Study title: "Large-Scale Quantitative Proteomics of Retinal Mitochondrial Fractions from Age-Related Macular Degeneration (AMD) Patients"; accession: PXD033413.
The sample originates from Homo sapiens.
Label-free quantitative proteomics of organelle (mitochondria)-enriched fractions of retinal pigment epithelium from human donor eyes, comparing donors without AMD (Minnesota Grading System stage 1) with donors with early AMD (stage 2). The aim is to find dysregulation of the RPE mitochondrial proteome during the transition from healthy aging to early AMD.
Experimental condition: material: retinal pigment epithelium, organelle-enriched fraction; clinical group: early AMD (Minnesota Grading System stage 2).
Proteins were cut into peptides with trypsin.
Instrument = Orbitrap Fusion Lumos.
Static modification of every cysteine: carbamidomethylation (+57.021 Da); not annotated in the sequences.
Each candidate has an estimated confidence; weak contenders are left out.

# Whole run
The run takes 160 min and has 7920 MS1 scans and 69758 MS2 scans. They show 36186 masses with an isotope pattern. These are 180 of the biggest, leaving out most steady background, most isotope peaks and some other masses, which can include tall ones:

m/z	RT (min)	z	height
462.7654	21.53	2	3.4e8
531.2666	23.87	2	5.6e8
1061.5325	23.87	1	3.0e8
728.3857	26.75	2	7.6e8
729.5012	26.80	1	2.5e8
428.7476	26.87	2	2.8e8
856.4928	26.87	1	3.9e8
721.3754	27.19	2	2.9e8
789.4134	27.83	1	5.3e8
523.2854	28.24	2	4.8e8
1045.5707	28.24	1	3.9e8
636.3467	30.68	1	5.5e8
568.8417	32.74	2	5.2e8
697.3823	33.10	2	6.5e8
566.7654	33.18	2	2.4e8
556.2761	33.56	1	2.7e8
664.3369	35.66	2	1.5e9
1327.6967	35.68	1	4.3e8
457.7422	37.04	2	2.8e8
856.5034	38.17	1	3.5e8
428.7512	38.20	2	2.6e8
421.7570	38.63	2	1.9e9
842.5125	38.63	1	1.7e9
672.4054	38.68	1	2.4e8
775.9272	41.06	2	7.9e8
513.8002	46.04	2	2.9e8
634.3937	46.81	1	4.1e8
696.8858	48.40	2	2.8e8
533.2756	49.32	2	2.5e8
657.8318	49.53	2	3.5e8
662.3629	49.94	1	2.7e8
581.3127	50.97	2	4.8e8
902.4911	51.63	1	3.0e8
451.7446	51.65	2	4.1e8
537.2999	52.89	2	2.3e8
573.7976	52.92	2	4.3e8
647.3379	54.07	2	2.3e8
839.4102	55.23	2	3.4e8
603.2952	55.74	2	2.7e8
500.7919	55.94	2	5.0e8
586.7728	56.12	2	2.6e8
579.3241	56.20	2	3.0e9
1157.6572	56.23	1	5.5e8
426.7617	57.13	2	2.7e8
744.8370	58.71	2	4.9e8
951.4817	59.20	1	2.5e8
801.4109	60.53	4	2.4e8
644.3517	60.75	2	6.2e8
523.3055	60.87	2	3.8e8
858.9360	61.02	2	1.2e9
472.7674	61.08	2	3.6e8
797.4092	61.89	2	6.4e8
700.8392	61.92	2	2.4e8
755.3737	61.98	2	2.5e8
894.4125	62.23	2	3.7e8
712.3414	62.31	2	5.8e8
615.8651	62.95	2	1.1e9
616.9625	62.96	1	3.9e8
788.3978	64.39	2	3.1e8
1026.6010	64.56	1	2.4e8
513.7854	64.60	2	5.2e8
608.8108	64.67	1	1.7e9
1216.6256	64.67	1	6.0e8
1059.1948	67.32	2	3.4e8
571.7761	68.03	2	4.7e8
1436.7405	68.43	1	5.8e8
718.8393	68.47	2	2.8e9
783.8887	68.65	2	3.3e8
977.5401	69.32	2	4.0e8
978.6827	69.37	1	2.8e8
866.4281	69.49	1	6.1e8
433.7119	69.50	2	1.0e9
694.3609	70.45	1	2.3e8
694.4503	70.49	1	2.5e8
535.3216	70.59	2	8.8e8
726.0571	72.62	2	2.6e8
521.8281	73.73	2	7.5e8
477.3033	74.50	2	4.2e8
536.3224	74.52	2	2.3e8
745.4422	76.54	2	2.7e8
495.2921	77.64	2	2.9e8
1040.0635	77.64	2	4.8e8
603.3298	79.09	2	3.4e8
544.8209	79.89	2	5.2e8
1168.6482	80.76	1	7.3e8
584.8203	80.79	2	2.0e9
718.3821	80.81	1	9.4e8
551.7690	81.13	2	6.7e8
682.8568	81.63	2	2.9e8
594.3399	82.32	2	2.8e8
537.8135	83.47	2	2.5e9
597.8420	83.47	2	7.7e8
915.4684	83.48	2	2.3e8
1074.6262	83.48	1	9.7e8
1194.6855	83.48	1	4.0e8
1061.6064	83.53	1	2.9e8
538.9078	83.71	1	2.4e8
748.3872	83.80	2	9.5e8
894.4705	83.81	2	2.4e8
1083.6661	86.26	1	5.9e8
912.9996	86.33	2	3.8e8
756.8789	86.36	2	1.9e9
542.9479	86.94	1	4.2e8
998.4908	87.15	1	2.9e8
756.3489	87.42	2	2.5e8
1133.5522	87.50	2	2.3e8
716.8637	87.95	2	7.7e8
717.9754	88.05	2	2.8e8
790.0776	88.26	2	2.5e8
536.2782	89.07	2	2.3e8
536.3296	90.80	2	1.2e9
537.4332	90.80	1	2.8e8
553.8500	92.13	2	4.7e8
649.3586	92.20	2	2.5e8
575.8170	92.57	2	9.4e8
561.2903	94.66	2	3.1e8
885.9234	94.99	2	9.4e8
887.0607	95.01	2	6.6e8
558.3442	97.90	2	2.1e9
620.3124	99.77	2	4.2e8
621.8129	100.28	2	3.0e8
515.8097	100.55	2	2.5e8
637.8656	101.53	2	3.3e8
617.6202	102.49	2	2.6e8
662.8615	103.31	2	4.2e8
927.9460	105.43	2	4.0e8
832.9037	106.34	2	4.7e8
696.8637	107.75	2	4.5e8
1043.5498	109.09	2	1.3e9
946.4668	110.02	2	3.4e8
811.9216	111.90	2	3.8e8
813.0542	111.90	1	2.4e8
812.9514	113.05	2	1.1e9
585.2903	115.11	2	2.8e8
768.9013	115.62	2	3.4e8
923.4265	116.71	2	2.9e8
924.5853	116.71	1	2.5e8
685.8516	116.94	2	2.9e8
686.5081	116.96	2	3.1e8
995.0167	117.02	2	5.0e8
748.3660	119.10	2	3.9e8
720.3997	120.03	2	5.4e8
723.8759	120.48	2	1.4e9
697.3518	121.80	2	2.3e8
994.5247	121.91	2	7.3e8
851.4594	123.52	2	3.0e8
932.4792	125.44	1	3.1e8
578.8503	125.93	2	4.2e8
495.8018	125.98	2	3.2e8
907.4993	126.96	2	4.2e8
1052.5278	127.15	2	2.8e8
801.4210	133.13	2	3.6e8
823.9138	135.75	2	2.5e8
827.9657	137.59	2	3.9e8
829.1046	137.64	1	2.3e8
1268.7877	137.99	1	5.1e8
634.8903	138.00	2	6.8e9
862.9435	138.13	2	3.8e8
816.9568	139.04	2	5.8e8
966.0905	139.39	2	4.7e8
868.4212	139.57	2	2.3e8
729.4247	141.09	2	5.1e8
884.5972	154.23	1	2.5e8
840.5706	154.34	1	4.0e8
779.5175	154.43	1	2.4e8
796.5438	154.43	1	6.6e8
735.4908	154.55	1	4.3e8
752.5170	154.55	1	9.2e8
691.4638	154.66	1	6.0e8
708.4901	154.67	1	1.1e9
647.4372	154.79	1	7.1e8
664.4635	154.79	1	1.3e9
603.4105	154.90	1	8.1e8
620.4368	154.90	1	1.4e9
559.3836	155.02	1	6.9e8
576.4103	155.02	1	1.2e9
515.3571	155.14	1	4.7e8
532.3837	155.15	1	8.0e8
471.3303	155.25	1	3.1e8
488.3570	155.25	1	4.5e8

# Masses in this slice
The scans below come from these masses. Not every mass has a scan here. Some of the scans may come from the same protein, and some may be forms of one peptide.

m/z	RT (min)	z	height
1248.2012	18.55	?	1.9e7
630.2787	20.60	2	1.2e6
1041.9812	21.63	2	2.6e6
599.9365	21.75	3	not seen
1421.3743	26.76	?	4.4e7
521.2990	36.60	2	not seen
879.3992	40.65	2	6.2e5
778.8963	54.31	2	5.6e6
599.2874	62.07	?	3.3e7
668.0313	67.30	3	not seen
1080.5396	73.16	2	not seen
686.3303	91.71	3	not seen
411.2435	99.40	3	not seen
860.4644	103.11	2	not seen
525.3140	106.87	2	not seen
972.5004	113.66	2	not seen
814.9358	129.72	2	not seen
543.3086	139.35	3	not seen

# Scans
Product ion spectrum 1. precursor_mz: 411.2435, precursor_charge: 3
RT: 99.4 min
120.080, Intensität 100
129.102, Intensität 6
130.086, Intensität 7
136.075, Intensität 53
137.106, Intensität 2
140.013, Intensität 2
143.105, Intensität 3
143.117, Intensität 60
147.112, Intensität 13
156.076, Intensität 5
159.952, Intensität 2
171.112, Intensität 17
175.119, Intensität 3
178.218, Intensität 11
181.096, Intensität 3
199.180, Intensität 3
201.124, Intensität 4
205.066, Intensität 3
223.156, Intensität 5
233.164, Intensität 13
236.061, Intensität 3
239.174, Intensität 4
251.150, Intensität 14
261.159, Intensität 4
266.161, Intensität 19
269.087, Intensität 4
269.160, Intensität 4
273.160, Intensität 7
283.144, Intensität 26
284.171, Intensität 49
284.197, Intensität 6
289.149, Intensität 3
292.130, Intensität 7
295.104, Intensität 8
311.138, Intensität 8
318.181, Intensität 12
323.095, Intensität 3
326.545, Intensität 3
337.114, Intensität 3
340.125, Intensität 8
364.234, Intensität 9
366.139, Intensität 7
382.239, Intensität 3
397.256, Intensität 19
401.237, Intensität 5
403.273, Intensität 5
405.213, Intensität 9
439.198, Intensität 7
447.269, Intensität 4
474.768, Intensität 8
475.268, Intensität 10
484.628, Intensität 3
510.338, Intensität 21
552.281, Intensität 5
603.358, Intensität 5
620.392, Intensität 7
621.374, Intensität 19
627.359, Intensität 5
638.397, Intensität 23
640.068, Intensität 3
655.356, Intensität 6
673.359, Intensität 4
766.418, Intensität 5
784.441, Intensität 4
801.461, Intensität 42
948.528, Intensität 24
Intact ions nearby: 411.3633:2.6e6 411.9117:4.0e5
Likeliest peptide: LGLFYQLLHK, near certain, 99%
Protein: 2-hydroxyacyl-CoA lyase 2 (ILVBL, A1L0T0)
What each peak is:
120.08  imm. F
143.12  a2
136.08  imm. Y
284.17  y2
801.46  y6
283.14  internal FY-CO
948.53  y7
638.40  y5
510.34  y4
266.16  y2-H2O
397.26  y3
621.37  y5-NH3
171.11  b2
251.15  internal LH
233.16  internal LF-CO
147.11  y1
318.18  internal GLF
475.27  y7++ M+1
364.23  internal LLH
405.21  internal YQL
474.77  y7++
311.14  internal FY
292.13  internal YQ
130.09  y1-NH3
439.20  internal FYQ
284.20  b3
129.10  y1-H2O
401.24  y6++
552.28  internal LFYQ
223.16  internal LH-CO
784.44  y6-NH3
261.16  internal LF

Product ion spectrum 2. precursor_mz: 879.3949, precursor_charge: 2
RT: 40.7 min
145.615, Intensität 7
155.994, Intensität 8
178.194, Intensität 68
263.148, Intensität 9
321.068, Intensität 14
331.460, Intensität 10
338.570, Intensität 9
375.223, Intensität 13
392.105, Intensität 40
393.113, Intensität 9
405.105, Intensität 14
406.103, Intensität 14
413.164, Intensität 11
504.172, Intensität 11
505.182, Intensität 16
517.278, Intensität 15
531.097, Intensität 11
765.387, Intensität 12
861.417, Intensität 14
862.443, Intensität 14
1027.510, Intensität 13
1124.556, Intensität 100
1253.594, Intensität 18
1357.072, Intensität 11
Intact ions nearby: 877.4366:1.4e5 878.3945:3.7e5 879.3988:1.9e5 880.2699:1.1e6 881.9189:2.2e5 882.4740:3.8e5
Likeliest peptide: CCALEPSLHGACNIR, very likely, 90%
Protein: D-aspartate oxidase (DDO, Q99489)
What each peak is:
1124.56  y10
392.11  b3
1253.59  y11
505.18  b4
321.07  b2
1027.51  y9

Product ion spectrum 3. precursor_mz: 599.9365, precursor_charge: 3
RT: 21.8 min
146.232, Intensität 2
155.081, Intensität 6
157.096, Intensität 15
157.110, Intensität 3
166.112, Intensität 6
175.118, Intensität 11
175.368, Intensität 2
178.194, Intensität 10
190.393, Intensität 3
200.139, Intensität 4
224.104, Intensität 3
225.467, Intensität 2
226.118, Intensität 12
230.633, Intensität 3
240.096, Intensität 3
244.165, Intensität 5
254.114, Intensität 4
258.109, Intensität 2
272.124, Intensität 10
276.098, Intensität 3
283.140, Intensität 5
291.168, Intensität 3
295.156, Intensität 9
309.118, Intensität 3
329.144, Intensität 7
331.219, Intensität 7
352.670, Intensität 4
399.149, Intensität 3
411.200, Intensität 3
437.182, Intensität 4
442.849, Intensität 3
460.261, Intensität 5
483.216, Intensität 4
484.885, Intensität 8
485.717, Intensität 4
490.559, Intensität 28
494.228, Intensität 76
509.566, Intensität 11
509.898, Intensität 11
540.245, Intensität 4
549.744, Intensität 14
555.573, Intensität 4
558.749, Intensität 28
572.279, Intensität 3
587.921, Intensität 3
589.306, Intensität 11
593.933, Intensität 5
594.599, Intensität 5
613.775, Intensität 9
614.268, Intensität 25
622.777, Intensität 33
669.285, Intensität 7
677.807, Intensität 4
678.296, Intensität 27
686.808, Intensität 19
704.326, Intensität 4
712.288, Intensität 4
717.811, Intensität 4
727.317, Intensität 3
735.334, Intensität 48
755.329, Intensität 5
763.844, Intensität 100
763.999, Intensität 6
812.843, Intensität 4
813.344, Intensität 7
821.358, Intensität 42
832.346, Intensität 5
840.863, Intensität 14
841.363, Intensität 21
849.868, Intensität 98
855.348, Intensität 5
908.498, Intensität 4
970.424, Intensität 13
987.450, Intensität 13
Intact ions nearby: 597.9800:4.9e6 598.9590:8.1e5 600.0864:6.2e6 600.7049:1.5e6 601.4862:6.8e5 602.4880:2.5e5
Likeliest peptide: VGDGPQQEPGEDEERR, near certain, 99%
Protein: Chloride intracellular channel protein 6 (CLIC6, Q96NY7)
What each peak is:
763.84  y13++
849.87  y15++
494.23  y8++
735.33  y12++
821.36  y14++
622.78  y10++
558.75  y9++
678.30  y11-NH3++
614.27  y10-NH3++
841.36  y15-NH3++
686.81  y11++
157.10  b2
840.86  y15-H2O++
549.74  y9-H2O++
970.42  y8-NH3
987.45  y8
226.12  internal PQ
175.12  y1
509.90  y13+++ M+1
589.31  y4
509.57  y13+++
272.12  b3
295.16  y4++
613.78  y10-H2O++
331.22  y2
813.34  y14-NH3++ M+1
329.14  b4
166.11  y2++
155.08  internal GP
755.33  y13-NH3++
283.14  internal GPQ
593.93  parent-H2O+++
460.26  y3
352.67  y5++
704.33  y5
437.18  y7-NH3++
812.84  y14-NH3++
677.81  y11-H2O++
485.72  y8-NH3++
254.11  b3-H2O
483.22  internal PQQE
157.11  y1-H2O
240.10  internal QE-H2O
572.28  y4-NH3
411.20  internal GPQQ
230.63  y3++
399.15  internal PGED
258.11  internal QE

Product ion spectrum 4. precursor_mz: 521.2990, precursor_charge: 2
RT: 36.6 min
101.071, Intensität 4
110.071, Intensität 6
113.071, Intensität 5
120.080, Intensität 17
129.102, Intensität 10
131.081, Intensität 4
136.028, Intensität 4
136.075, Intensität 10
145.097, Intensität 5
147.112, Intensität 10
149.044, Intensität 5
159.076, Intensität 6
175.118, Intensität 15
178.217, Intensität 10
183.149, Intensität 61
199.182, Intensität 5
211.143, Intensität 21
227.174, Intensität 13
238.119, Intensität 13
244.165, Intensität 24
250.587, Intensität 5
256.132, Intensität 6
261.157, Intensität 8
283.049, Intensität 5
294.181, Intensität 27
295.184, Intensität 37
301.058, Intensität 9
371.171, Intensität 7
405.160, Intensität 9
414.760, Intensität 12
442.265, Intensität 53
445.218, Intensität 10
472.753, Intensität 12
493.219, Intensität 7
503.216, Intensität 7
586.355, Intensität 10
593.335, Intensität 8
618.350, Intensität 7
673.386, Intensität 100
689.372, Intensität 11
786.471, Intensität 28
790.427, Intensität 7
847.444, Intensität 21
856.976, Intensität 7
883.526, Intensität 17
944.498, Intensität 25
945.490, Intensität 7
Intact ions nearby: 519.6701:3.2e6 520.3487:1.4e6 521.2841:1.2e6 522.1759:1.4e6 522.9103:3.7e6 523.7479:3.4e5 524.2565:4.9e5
Likeliest peptide: ASPISTIQPK, near certain, 99%
Protein: Complement component C8 gamma chain (C8G, P07360)
What each peak is:
673.39  y6
442.27  y8++
786.47  y7
244.17  y2
883.53  y8
238.12  b3-H2O
586.36  y5
129.10  y1-H2O
147.11  y1
159.08  b2
256.13  b3
131.08  a2
101.07  imm. Q

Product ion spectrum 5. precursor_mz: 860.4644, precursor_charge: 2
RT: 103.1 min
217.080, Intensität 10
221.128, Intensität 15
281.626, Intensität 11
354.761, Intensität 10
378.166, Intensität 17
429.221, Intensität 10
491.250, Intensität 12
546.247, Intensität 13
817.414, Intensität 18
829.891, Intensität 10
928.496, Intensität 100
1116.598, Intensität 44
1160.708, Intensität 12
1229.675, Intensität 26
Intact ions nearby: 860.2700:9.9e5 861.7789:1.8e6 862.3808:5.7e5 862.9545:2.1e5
Likeliest peptide: TFELISVIKEEAANR, very likely, 90%
Protein: Receptor-type tyrosine-protein phosphatase zeta (PTPRZ1, P23471)
What each peak is:
1116.60  y10
1229.68  y11
817.41  y7
378.17  b3
221.13  a2
491.25  b4

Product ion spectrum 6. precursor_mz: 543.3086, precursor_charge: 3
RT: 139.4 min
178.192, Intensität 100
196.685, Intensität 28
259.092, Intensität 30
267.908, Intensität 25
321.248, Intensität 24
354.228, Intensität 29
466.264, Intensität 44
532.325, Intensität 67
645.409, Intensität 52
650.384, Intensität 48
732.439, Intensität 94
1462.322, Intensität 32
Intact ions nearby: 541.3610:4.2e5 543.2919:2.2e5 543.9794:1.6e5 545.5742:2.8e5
Likeliest peptide: GALQAVDQLSLFRPL, toss-up, 60%
Protein: 2-hydroxyacyl-CoA lyase 2 (ILVBL, A1L0T0), if the peptide is right
What each peak is:
732.44  y6
532.33  y4
645.41  y5

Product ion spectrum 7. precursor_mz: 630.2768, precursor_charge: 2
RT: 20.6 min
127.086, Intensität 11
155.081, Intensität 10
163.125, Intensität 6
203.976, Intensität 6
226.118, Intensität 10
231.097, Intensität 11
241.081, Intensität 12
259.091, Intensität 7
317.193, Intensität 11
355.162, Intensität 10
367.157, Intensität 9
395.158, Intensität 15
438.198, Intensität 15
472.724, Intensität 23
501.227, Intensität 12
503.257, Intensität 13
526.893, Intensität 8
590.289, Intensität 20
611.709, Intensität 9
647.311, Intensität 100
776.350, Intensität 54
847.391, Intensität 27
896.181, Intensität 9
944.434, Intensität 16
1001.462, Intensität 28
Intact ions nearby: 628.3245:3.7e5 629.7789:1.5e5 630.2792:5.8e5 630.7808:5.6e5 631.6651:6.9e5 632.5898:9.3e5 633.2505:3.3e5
Likeliest peptide: EEGPAEGSGEAAR, near certain, 99%
Protein: Chloride intracellular channel protein 6 (CLIC6, Q96NY7)
What each peak is:
647.31  y7
776.35  y8
1001.46  y11
847.39  y9
472.72  y10++
590.29  y6
944.43  y10
395.16  b4-H2O
503.26  y5
241.08  b2-H2O
501.23  y11++
317.19  y3
231.10  a2
127.09  internal GP-CO
355.16  internal EGPA
226.12  internal GPA
155.08  internal GP
259.09  b2

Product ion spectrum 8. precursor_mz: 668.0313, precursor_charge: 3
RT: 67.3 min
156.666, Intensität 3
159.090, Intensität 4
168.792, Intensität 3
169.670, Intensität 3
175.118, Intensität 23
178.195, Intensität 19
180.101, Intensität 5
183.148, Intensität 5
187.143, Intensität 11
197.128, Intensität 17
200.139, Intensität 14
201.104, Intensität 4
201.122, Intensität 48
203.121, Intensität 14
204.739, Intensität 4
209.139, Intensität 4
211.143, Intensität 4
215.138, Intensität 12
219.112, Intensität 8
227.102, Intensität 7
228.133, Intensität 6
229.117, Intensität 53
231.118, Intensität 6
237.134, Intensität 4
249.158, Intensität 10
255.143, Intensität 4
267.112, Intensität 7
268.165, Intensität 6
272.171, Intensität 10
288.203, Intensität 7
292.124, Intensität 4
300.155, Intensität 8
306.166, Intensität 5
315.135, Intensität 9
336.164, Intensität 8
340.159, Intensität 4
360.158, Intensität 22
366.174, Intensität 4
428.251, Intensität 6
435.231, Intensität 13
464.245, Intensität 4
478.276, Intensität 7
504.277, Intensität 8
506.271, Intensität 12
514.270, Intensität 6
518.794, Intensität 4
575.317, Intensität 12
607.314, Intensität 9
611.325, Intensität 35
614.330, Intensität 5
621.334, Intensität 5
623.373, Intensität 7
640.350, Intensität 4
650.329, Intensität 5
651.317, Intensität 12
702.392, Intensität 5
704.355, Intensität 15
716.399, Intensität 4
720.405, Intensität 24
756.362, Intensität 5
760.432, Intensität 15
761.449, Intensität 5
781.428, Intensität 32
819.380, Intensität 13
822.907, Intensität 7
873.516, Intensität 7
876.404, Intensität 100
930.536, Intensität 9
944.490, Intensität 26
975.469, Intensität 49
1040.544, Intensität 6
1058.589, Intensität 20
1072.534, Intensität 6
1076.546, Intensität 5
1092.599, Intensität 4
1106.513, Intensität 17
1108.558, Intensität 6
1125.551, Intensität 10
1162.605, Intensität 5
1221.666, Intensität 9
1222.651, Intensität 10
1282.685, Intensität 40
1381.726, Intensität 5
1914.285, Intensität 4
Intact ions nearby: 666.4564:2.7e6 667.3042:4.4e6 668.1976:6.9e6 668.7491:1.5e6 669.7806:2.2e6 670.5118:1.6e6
Likeliest peptide: ITAPTHVPLQYIGPNQPR, near certain, 99%
Protein: Serine--tRNA ligase, mitochondrial (SARS2, Q9NP81)
What each peak is:
1282.69  y11
611.33  y5
781.43  y7
944.49  y8
720.41  b7
175.12  y1
1058.59  b10
197.13  b2-H2O
435.23  internal PTHV
651.32  y6-NH3
215.14  b2
187.14  a2
272.17  y2
1221.67  b11
930.54  b9
336.16  internal PTH
268.17  b3-H2O
1072.53  y9
514.27  y4
702.39  b7-H2O
621.33  b6
306.17  y5++
340.16  internal PNQ
255.14  y2-NH3

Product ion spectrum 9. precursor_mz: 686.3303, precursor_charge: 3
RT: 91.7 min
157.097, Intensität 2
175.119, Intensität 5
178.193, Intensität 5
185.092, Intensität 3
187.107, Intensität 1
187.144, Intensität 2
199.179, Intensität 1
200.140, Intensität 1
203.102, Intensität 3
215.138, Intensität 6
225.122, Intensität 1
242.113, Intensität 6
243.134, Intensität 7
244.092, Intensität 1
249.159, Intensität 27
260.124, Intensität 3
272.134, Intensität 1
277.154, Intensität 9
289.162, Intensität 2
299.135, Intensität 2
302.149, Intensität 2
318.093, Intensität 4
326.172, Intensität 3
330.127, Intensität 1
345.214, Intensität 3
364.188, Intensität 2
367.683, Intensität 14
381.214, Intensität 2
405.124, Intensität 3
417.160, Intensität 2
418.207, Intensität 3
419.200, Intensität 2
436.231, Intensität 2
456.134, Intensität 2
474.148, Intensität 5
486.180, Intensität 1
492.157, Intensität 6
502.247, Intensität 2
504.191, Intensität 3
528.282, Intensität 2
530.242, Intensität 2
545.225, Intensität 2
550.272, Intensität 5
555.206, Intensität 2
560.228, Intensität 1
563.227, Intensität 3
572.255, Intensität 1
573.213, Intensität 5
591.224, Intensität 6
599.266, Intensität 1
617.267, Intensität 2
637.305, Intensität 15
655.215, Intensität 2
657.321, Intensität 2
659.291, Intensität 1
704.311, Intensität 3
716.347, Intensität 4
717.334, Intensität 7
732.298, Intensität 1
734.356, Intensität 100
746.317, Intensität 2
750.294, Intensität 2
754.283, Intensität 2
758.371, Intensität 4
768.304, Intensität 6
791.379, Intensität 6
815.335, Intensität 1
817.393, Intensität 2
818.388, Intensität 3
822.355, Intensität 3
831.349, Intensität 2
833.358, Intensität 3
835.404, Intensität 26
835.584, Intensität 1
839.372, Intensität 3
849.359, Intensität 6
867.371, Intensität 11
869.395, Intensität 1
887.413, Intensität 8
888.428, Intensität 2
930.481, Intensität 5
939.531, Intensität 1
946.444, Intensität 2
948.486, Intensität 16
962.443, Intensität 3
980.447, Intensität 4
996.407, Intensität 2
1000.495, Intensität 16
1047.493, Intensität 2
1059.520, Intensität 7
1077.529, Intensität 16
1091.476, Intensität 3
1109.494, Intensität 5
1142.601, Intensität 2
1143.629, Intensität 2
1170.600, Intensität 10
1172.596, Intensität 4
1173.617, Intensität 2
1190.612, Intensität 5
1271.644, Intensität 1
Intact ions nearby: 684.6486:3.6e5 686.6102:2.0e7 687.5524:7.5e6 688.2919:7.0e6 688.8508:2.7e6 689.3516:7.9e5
Likeliest peptide: LYSSSDDVIELTPSNFNR, near certain, 99%
Protein: Protein disulfide-isomerase A6 (PDIA6, Q15084)
What each peak is:
734.36  y6
249.16  a2
835.40  y7
948.49  y8
1077.53  y9
637.31  y5
367.68  y6++
867.37  b8
277.15  b2
1059.52  y9-H2O
717.33  y6-NH3
243.13  internal IE
849.36  b8-H2O
215.14  internal LT
768.30  b7
1190.61  y10
175.12  y1
1109.49  b10
550.27  y4
930.48  y8-H2O
318.09  internal SDD
716.35  y6-H2O
980.45  b9
1172.60  y10-H2O
418.21  y7++
962.44  b9-H2O
185.09  internal PS
405.12  internal SSDD
839.37  a8
750.29  b7-H2O
157.10  internal PS-CO
289.16  y2
364.19  b3
417.16  internal SDDV
817.39  y7-H2O
299.14  internal PSN
436.23  y3
187.14  internal LT-CO
419.20  y3-NH3
330.13  internal DDV
272.13  y2-NH3
225.12  internal IE-H2O

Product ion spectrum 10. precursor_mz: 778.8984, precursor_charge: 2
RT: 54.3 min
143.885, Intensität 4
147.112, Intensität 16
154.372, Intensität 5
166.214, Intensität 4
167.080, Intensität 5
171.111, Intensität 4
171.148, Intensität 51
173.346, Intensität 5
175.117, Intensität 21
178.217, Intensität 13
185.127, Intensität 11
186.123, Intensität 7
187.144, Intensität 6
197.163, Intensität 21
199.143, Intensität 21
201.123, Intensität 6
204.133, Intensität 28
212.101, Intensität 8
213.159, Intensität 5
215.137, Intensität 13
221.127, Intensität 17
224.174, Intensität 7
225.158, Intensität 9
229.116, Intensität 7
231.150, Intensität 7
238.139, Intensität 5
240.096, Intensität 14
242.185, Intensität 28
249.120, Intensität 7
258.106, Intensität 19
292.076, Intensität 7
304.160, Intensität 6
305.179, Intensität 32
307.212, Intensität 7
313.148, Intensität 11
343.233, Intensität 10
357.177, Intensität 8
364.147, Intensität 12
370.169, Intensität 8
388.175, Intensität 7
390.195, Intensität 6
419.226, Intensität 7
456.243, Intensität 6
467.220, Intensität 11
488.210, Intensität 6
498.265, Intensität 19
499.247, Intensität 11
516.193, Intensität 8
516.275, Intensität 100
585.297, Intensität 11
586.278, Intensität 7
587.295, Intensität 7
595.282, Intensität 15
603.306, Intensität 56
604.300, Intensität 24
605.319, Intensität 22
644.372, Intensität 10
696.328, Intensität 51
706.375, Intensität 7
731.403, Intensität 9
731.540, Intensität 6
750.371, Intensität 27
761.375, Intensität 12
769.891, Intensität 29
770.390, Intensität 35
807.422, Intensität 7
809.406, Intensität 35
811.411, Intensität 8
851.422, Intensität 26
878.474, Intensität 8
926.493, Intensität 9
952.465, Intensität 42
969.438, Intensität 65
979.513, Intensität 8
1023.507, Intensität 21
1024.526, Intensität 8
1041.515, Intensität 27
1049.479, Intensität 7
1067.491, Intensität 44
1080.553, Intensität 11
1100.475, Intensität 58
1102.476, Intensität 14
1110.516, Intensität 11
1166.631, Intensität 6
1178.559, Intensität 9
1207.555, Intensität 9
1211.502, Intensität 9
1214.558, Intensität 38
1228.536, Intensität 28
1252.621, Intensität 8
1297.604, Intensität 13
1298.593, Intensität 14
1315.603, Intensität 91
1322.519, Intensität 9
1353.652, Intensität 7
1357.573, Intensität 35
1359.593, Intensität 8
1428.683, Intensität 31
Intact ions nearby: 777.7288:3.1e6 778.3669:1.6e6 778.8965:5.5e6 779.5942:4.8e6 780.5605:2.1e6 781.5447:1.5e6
Likeliest peptide: KLTFDTTFSPNTGK, near certain, 99%
Protein: Non-selective voltage-gated ion channel VDAC2 (VDAC2, P45880)
What each peak is:
516.28  y5
1315.60  y12
603.31  y6
1067.49  y10
952.47  y9
1214.56  y11
770.39  parent-NH3++
305.18  y3
1428.68  y13
769.89  parent-H2O++
204.13  y2
242.19  b2
1041.52  b9
750.37  y7
851.42  y8
605.32  b5
1023.51  b9-H2O
498.27  y5-H2O
221.13  internal TF-CO
147.11  y1
1298.59  y12-NH3
215.14  internal LT
1297.60  y12-H2O
364.15  internal TFD
499.25  y5-NH3
313.15  internal PNT
585.30  y6-H2O
343.23  b3
225.16  b2-NH3
370.17  internal PNTG
212.10  internal PN
1252.62  b11
706.38  b6
186.12  y2-H2O
249.12  internal TF
807.42  b7
1049.48  y10-H2O
224.17  b2-H2O
419.23  y4
586.28  y6-NH3
1353.65  b12
187.14  internal LT-CO

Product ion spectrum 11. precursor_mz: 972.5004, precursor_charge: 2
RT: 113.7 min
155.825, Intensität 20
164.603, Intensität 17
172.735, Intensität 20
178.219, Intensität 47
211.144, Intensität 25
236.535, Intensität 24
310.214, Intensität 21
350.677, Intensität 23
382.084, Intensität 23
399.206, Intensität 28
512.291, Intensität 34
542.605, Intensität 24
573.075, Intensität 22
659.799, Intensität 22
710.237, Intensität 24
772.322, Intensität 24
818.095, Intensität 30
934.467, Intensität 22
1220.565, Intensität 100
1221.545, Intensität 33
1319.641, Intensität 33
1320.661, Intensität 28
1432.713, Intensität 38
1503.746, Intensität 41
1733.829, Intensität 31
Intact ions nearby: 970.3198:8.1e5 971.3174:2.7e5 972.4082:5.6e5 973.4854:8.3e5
Likeliest peptide: IPVMALVGNDAGW(+15.99)TQISR, long shot, 35%
Protein: 2-hydroxyacyl-CoA lyase 2 (ILVBL, A1L0T0), if the peptide is right
What each peak is:
1220.57  y11
1503.75  y14
1432.71  y13
512.29  b5
1319.64  y12
399.21  internal PVMA
211.14  b2
934.47  y8
310.21  b3

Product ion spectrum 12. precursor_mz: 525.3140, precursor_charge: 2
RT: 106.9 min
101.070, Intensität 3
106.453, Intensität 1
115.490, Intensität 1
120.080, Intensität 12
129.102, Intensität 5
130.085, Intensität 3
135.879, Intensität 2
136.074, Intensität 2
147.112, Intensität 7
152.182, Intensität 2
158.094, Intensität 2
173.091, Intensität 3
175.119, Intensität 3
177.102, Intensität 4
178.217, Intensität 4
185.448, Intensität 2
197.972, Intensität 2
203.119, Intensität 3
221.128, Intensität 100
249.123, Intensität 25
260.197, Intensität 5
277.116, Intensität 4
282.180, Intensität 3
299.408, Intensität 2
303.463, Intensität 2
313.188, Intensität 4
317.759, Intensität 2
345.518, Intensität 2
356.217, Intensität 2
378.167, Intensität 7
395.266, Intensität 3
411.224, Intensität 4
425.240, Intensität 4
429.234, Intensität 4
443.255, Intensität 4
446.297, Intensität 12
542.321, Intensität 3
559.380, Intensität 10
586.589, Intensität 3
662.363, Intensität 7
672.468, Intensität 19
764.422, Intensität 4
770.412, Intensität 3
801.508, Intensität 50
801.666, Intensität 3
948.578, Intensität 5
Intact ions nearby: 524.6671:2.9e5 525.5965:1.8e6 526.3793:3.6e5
Relative to scan 5, the neutral mass is about 670.30 Da lighter. Shared peaks include scan 5's b3. Shifted by that mass: scan 5's y7 to 147.11 (y1 here), y10 to 446.30 (y4 here), y11 to 559.38 (y5 here).
Likeliest peptide: TFELISVIK, near certain, 99%
Protein: Receptor-type tyrosine-protein phosphatase zeta (PTPRZ1, P23471)
What each peak is:
221.13  a2
801.51  y7
249.12  b2
672.47  y6
120.08  imm. F
446.30  y4
559.38  y5
147.11  y1
378.17  b3
948.58  y8
129.10  y1-H2O
260.20  y2
277.12  internal FE
130.09  y1-NH3
356.22  internal ELI

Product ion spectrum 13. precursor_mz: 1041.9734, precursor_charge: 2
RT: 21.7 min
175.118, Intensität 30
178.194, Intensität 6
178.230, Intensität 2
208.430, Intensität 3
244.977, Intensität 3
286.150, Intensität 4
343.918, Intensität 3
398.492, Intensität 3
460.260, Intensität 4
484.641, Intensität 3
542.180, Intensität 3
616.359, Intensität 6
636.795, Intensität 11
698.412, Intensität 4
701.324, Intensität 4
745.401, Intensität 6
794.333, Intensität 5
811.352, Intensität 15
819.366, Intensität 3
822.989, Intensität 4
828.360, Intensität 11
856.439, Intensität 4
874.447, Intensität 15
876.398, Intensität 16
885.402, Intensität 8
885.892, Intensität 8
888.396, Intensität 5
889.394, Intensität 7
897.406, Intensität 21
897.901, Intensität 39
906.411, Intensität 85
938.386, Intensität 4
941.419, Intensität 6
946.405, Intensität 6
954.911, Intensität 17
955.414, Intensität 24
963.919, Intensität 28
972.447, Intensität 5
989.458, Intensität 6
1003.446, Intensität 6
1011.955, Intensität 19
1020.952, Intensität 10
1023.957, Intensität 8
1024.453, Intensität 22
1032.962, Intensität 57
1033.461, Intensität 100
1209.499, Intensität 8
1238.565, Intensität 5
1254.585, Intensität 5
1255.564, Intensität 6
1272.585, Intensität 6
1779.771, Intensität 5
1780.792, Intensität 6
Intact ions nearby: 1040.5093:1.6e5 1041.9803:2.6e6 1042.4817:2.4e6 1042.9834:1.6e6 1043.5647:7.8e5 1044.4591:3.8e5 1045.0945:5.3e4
Relative to scan 3, the neutral mass is about 285.14 Da heavier. The peaks in common include scan 3's y1. Moved by the same mass, divided by the ion's charge: scan 3's y2 to 616.36 (y4 here), y3 to 745.40 (y5 here), y4 to 874.45 (y6 here), y8 to 1272.59 (y10 here), y8++ to 636.80 (y10++ here).
Likeliest peptide: VGDGPQQEPGEDEERRER, near certain, 99%
Protein: Chloride intracellular channel protein 6 (CLIC6, Q96NY7)
What each peak is:
1033.46  parent-NH3++
906.41  y15++
1032.96  parent-H2O++
897.90  y15-NH3++
175.12  y1
963.92  y16++
955.41  y16-NH3++
897.41  y15-H2O++
954.91  b17++
874.45  y6
811.35  b8
636.80  y10++
1209.50  b12
616.36  y4
1255.56  y10-NH3
1272.59  y10
946.41  b17-NH3++
745.40  y5
1779.77  b16
972.45  y7-NH3
794.33  b8-NH3
460.26  y3
856.44  y6-H2O
286.15  y2-H2O

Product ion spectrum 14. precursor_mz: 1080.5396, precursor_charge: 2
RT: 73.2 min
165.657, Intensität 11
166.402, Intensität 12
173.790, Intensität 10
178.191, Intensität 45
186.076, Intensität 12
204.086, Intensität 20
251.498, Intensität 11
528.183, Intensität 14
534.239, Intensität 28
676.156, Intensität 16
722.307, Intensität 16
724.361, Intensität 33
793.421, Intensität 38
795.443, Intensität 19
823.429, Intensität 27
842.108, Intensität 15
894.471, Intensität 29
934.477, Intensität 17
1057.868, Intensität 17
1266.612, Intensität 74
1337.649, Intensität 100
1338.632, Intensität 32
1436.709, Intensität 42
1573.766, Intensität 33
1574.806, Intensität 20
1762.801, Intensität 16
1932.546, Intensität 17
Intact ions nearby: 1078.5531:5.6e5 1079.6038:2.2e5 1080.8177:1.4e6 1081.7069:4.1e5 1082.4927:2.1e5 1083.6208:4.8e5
Likeliest peptide: AEATTLHVAPQ(+0.98)GTAMAVSTFR, toss-up, 50%
Protein: Complement component C8 gamma chain (C8G, P07360), if the peptide is right
What each peak is:
1337.65  y13
1266.61  y12
1436.71  y14
724.36  b7
1573.77  y15
894.47  b9
823.43  b8

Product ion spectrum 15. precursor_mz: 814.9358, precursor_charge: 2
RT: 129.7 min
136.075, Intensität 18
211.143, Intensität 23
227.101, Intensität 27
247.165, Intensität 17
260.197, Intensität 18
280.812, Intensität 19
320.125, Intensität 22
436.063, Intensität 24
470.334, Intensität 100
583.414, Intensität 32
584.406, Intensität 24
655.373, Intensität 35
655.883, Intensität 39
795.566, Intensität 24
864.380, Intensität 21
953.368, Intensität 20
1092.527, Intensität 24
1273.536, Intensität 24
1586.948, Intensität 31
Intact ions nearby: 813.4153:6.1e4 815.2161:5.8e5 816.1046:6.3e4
Likeliest peptide: FGDPECQVILPLLK, very likely, 90%
Protein: Trifunctional purine biosynthetic protein adenosine-3 (GART, P22102)
What each peak is:
470.33  y4
655.37  y11++
583.41  y5
227.10  internal PE
795.57  y7
211.14  internal LP
320.13  b3
260.20  y2

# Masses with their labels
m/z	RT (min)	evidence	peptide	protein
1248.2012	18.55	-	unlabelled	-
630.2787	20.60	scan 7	EEGPAEGSGEAAR	CLIC6
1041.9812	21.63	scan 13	VGDGPQQEPGEDEERRER	CLIC6
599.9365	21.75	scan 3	VGDGPQQEPGEDEERR	CLIC6
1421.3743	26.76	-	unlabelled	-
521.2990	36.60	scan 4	ASPISTIQPK	C8G
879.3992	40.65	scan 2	CCALEPSLHGACNIR	DDO
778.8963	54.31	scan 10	KLTFDTTFSPNTGK	VDAC2
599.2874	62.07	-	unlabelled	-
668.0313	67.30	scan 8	ITAPTHVPLQYIGPNQPR	SARS2
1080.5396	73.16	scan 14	AEATTLHVAPQ(+0.98)GTAMAVSTFR (only a guess)	C8G, if the peptide is right
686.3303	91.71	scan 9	LYSSSDDVIELTPSNFNR	PDIA6
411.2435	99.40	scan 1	LGLFYQLLHK	ILVBL
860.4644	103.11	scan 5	TFELISVIKEEAANR	PTPRZ1
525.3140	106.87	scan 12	TFELISVIK	PTPRZ1
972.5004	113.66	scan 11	IPVMALVGNDAGW(+15.99)TQISR (only a guess)	ILVBL, if the peptide is right
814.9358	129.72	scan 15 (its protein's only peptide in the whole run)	FGDPECQVILPLLK	GART (rests on one peptide)
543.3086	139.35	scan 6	GALQAVDQLSLFRPL (uncertain)	ILVBL, if the peptide is right

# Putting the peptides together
- Scans 3, 7 and 13: 3 peptides of Chloride intracellular channel protein 6 (CLIC6, Q96NY7). These scans cover residues 359-376 and 419-431 of its 704 residues.
- Scans 5 and 12: 2 peptides of Receptor-type tyrosine-protein phosphatase zeta (PTPRZ1, P23471). These scans cover residues 2201-2215 of its 2315 residues.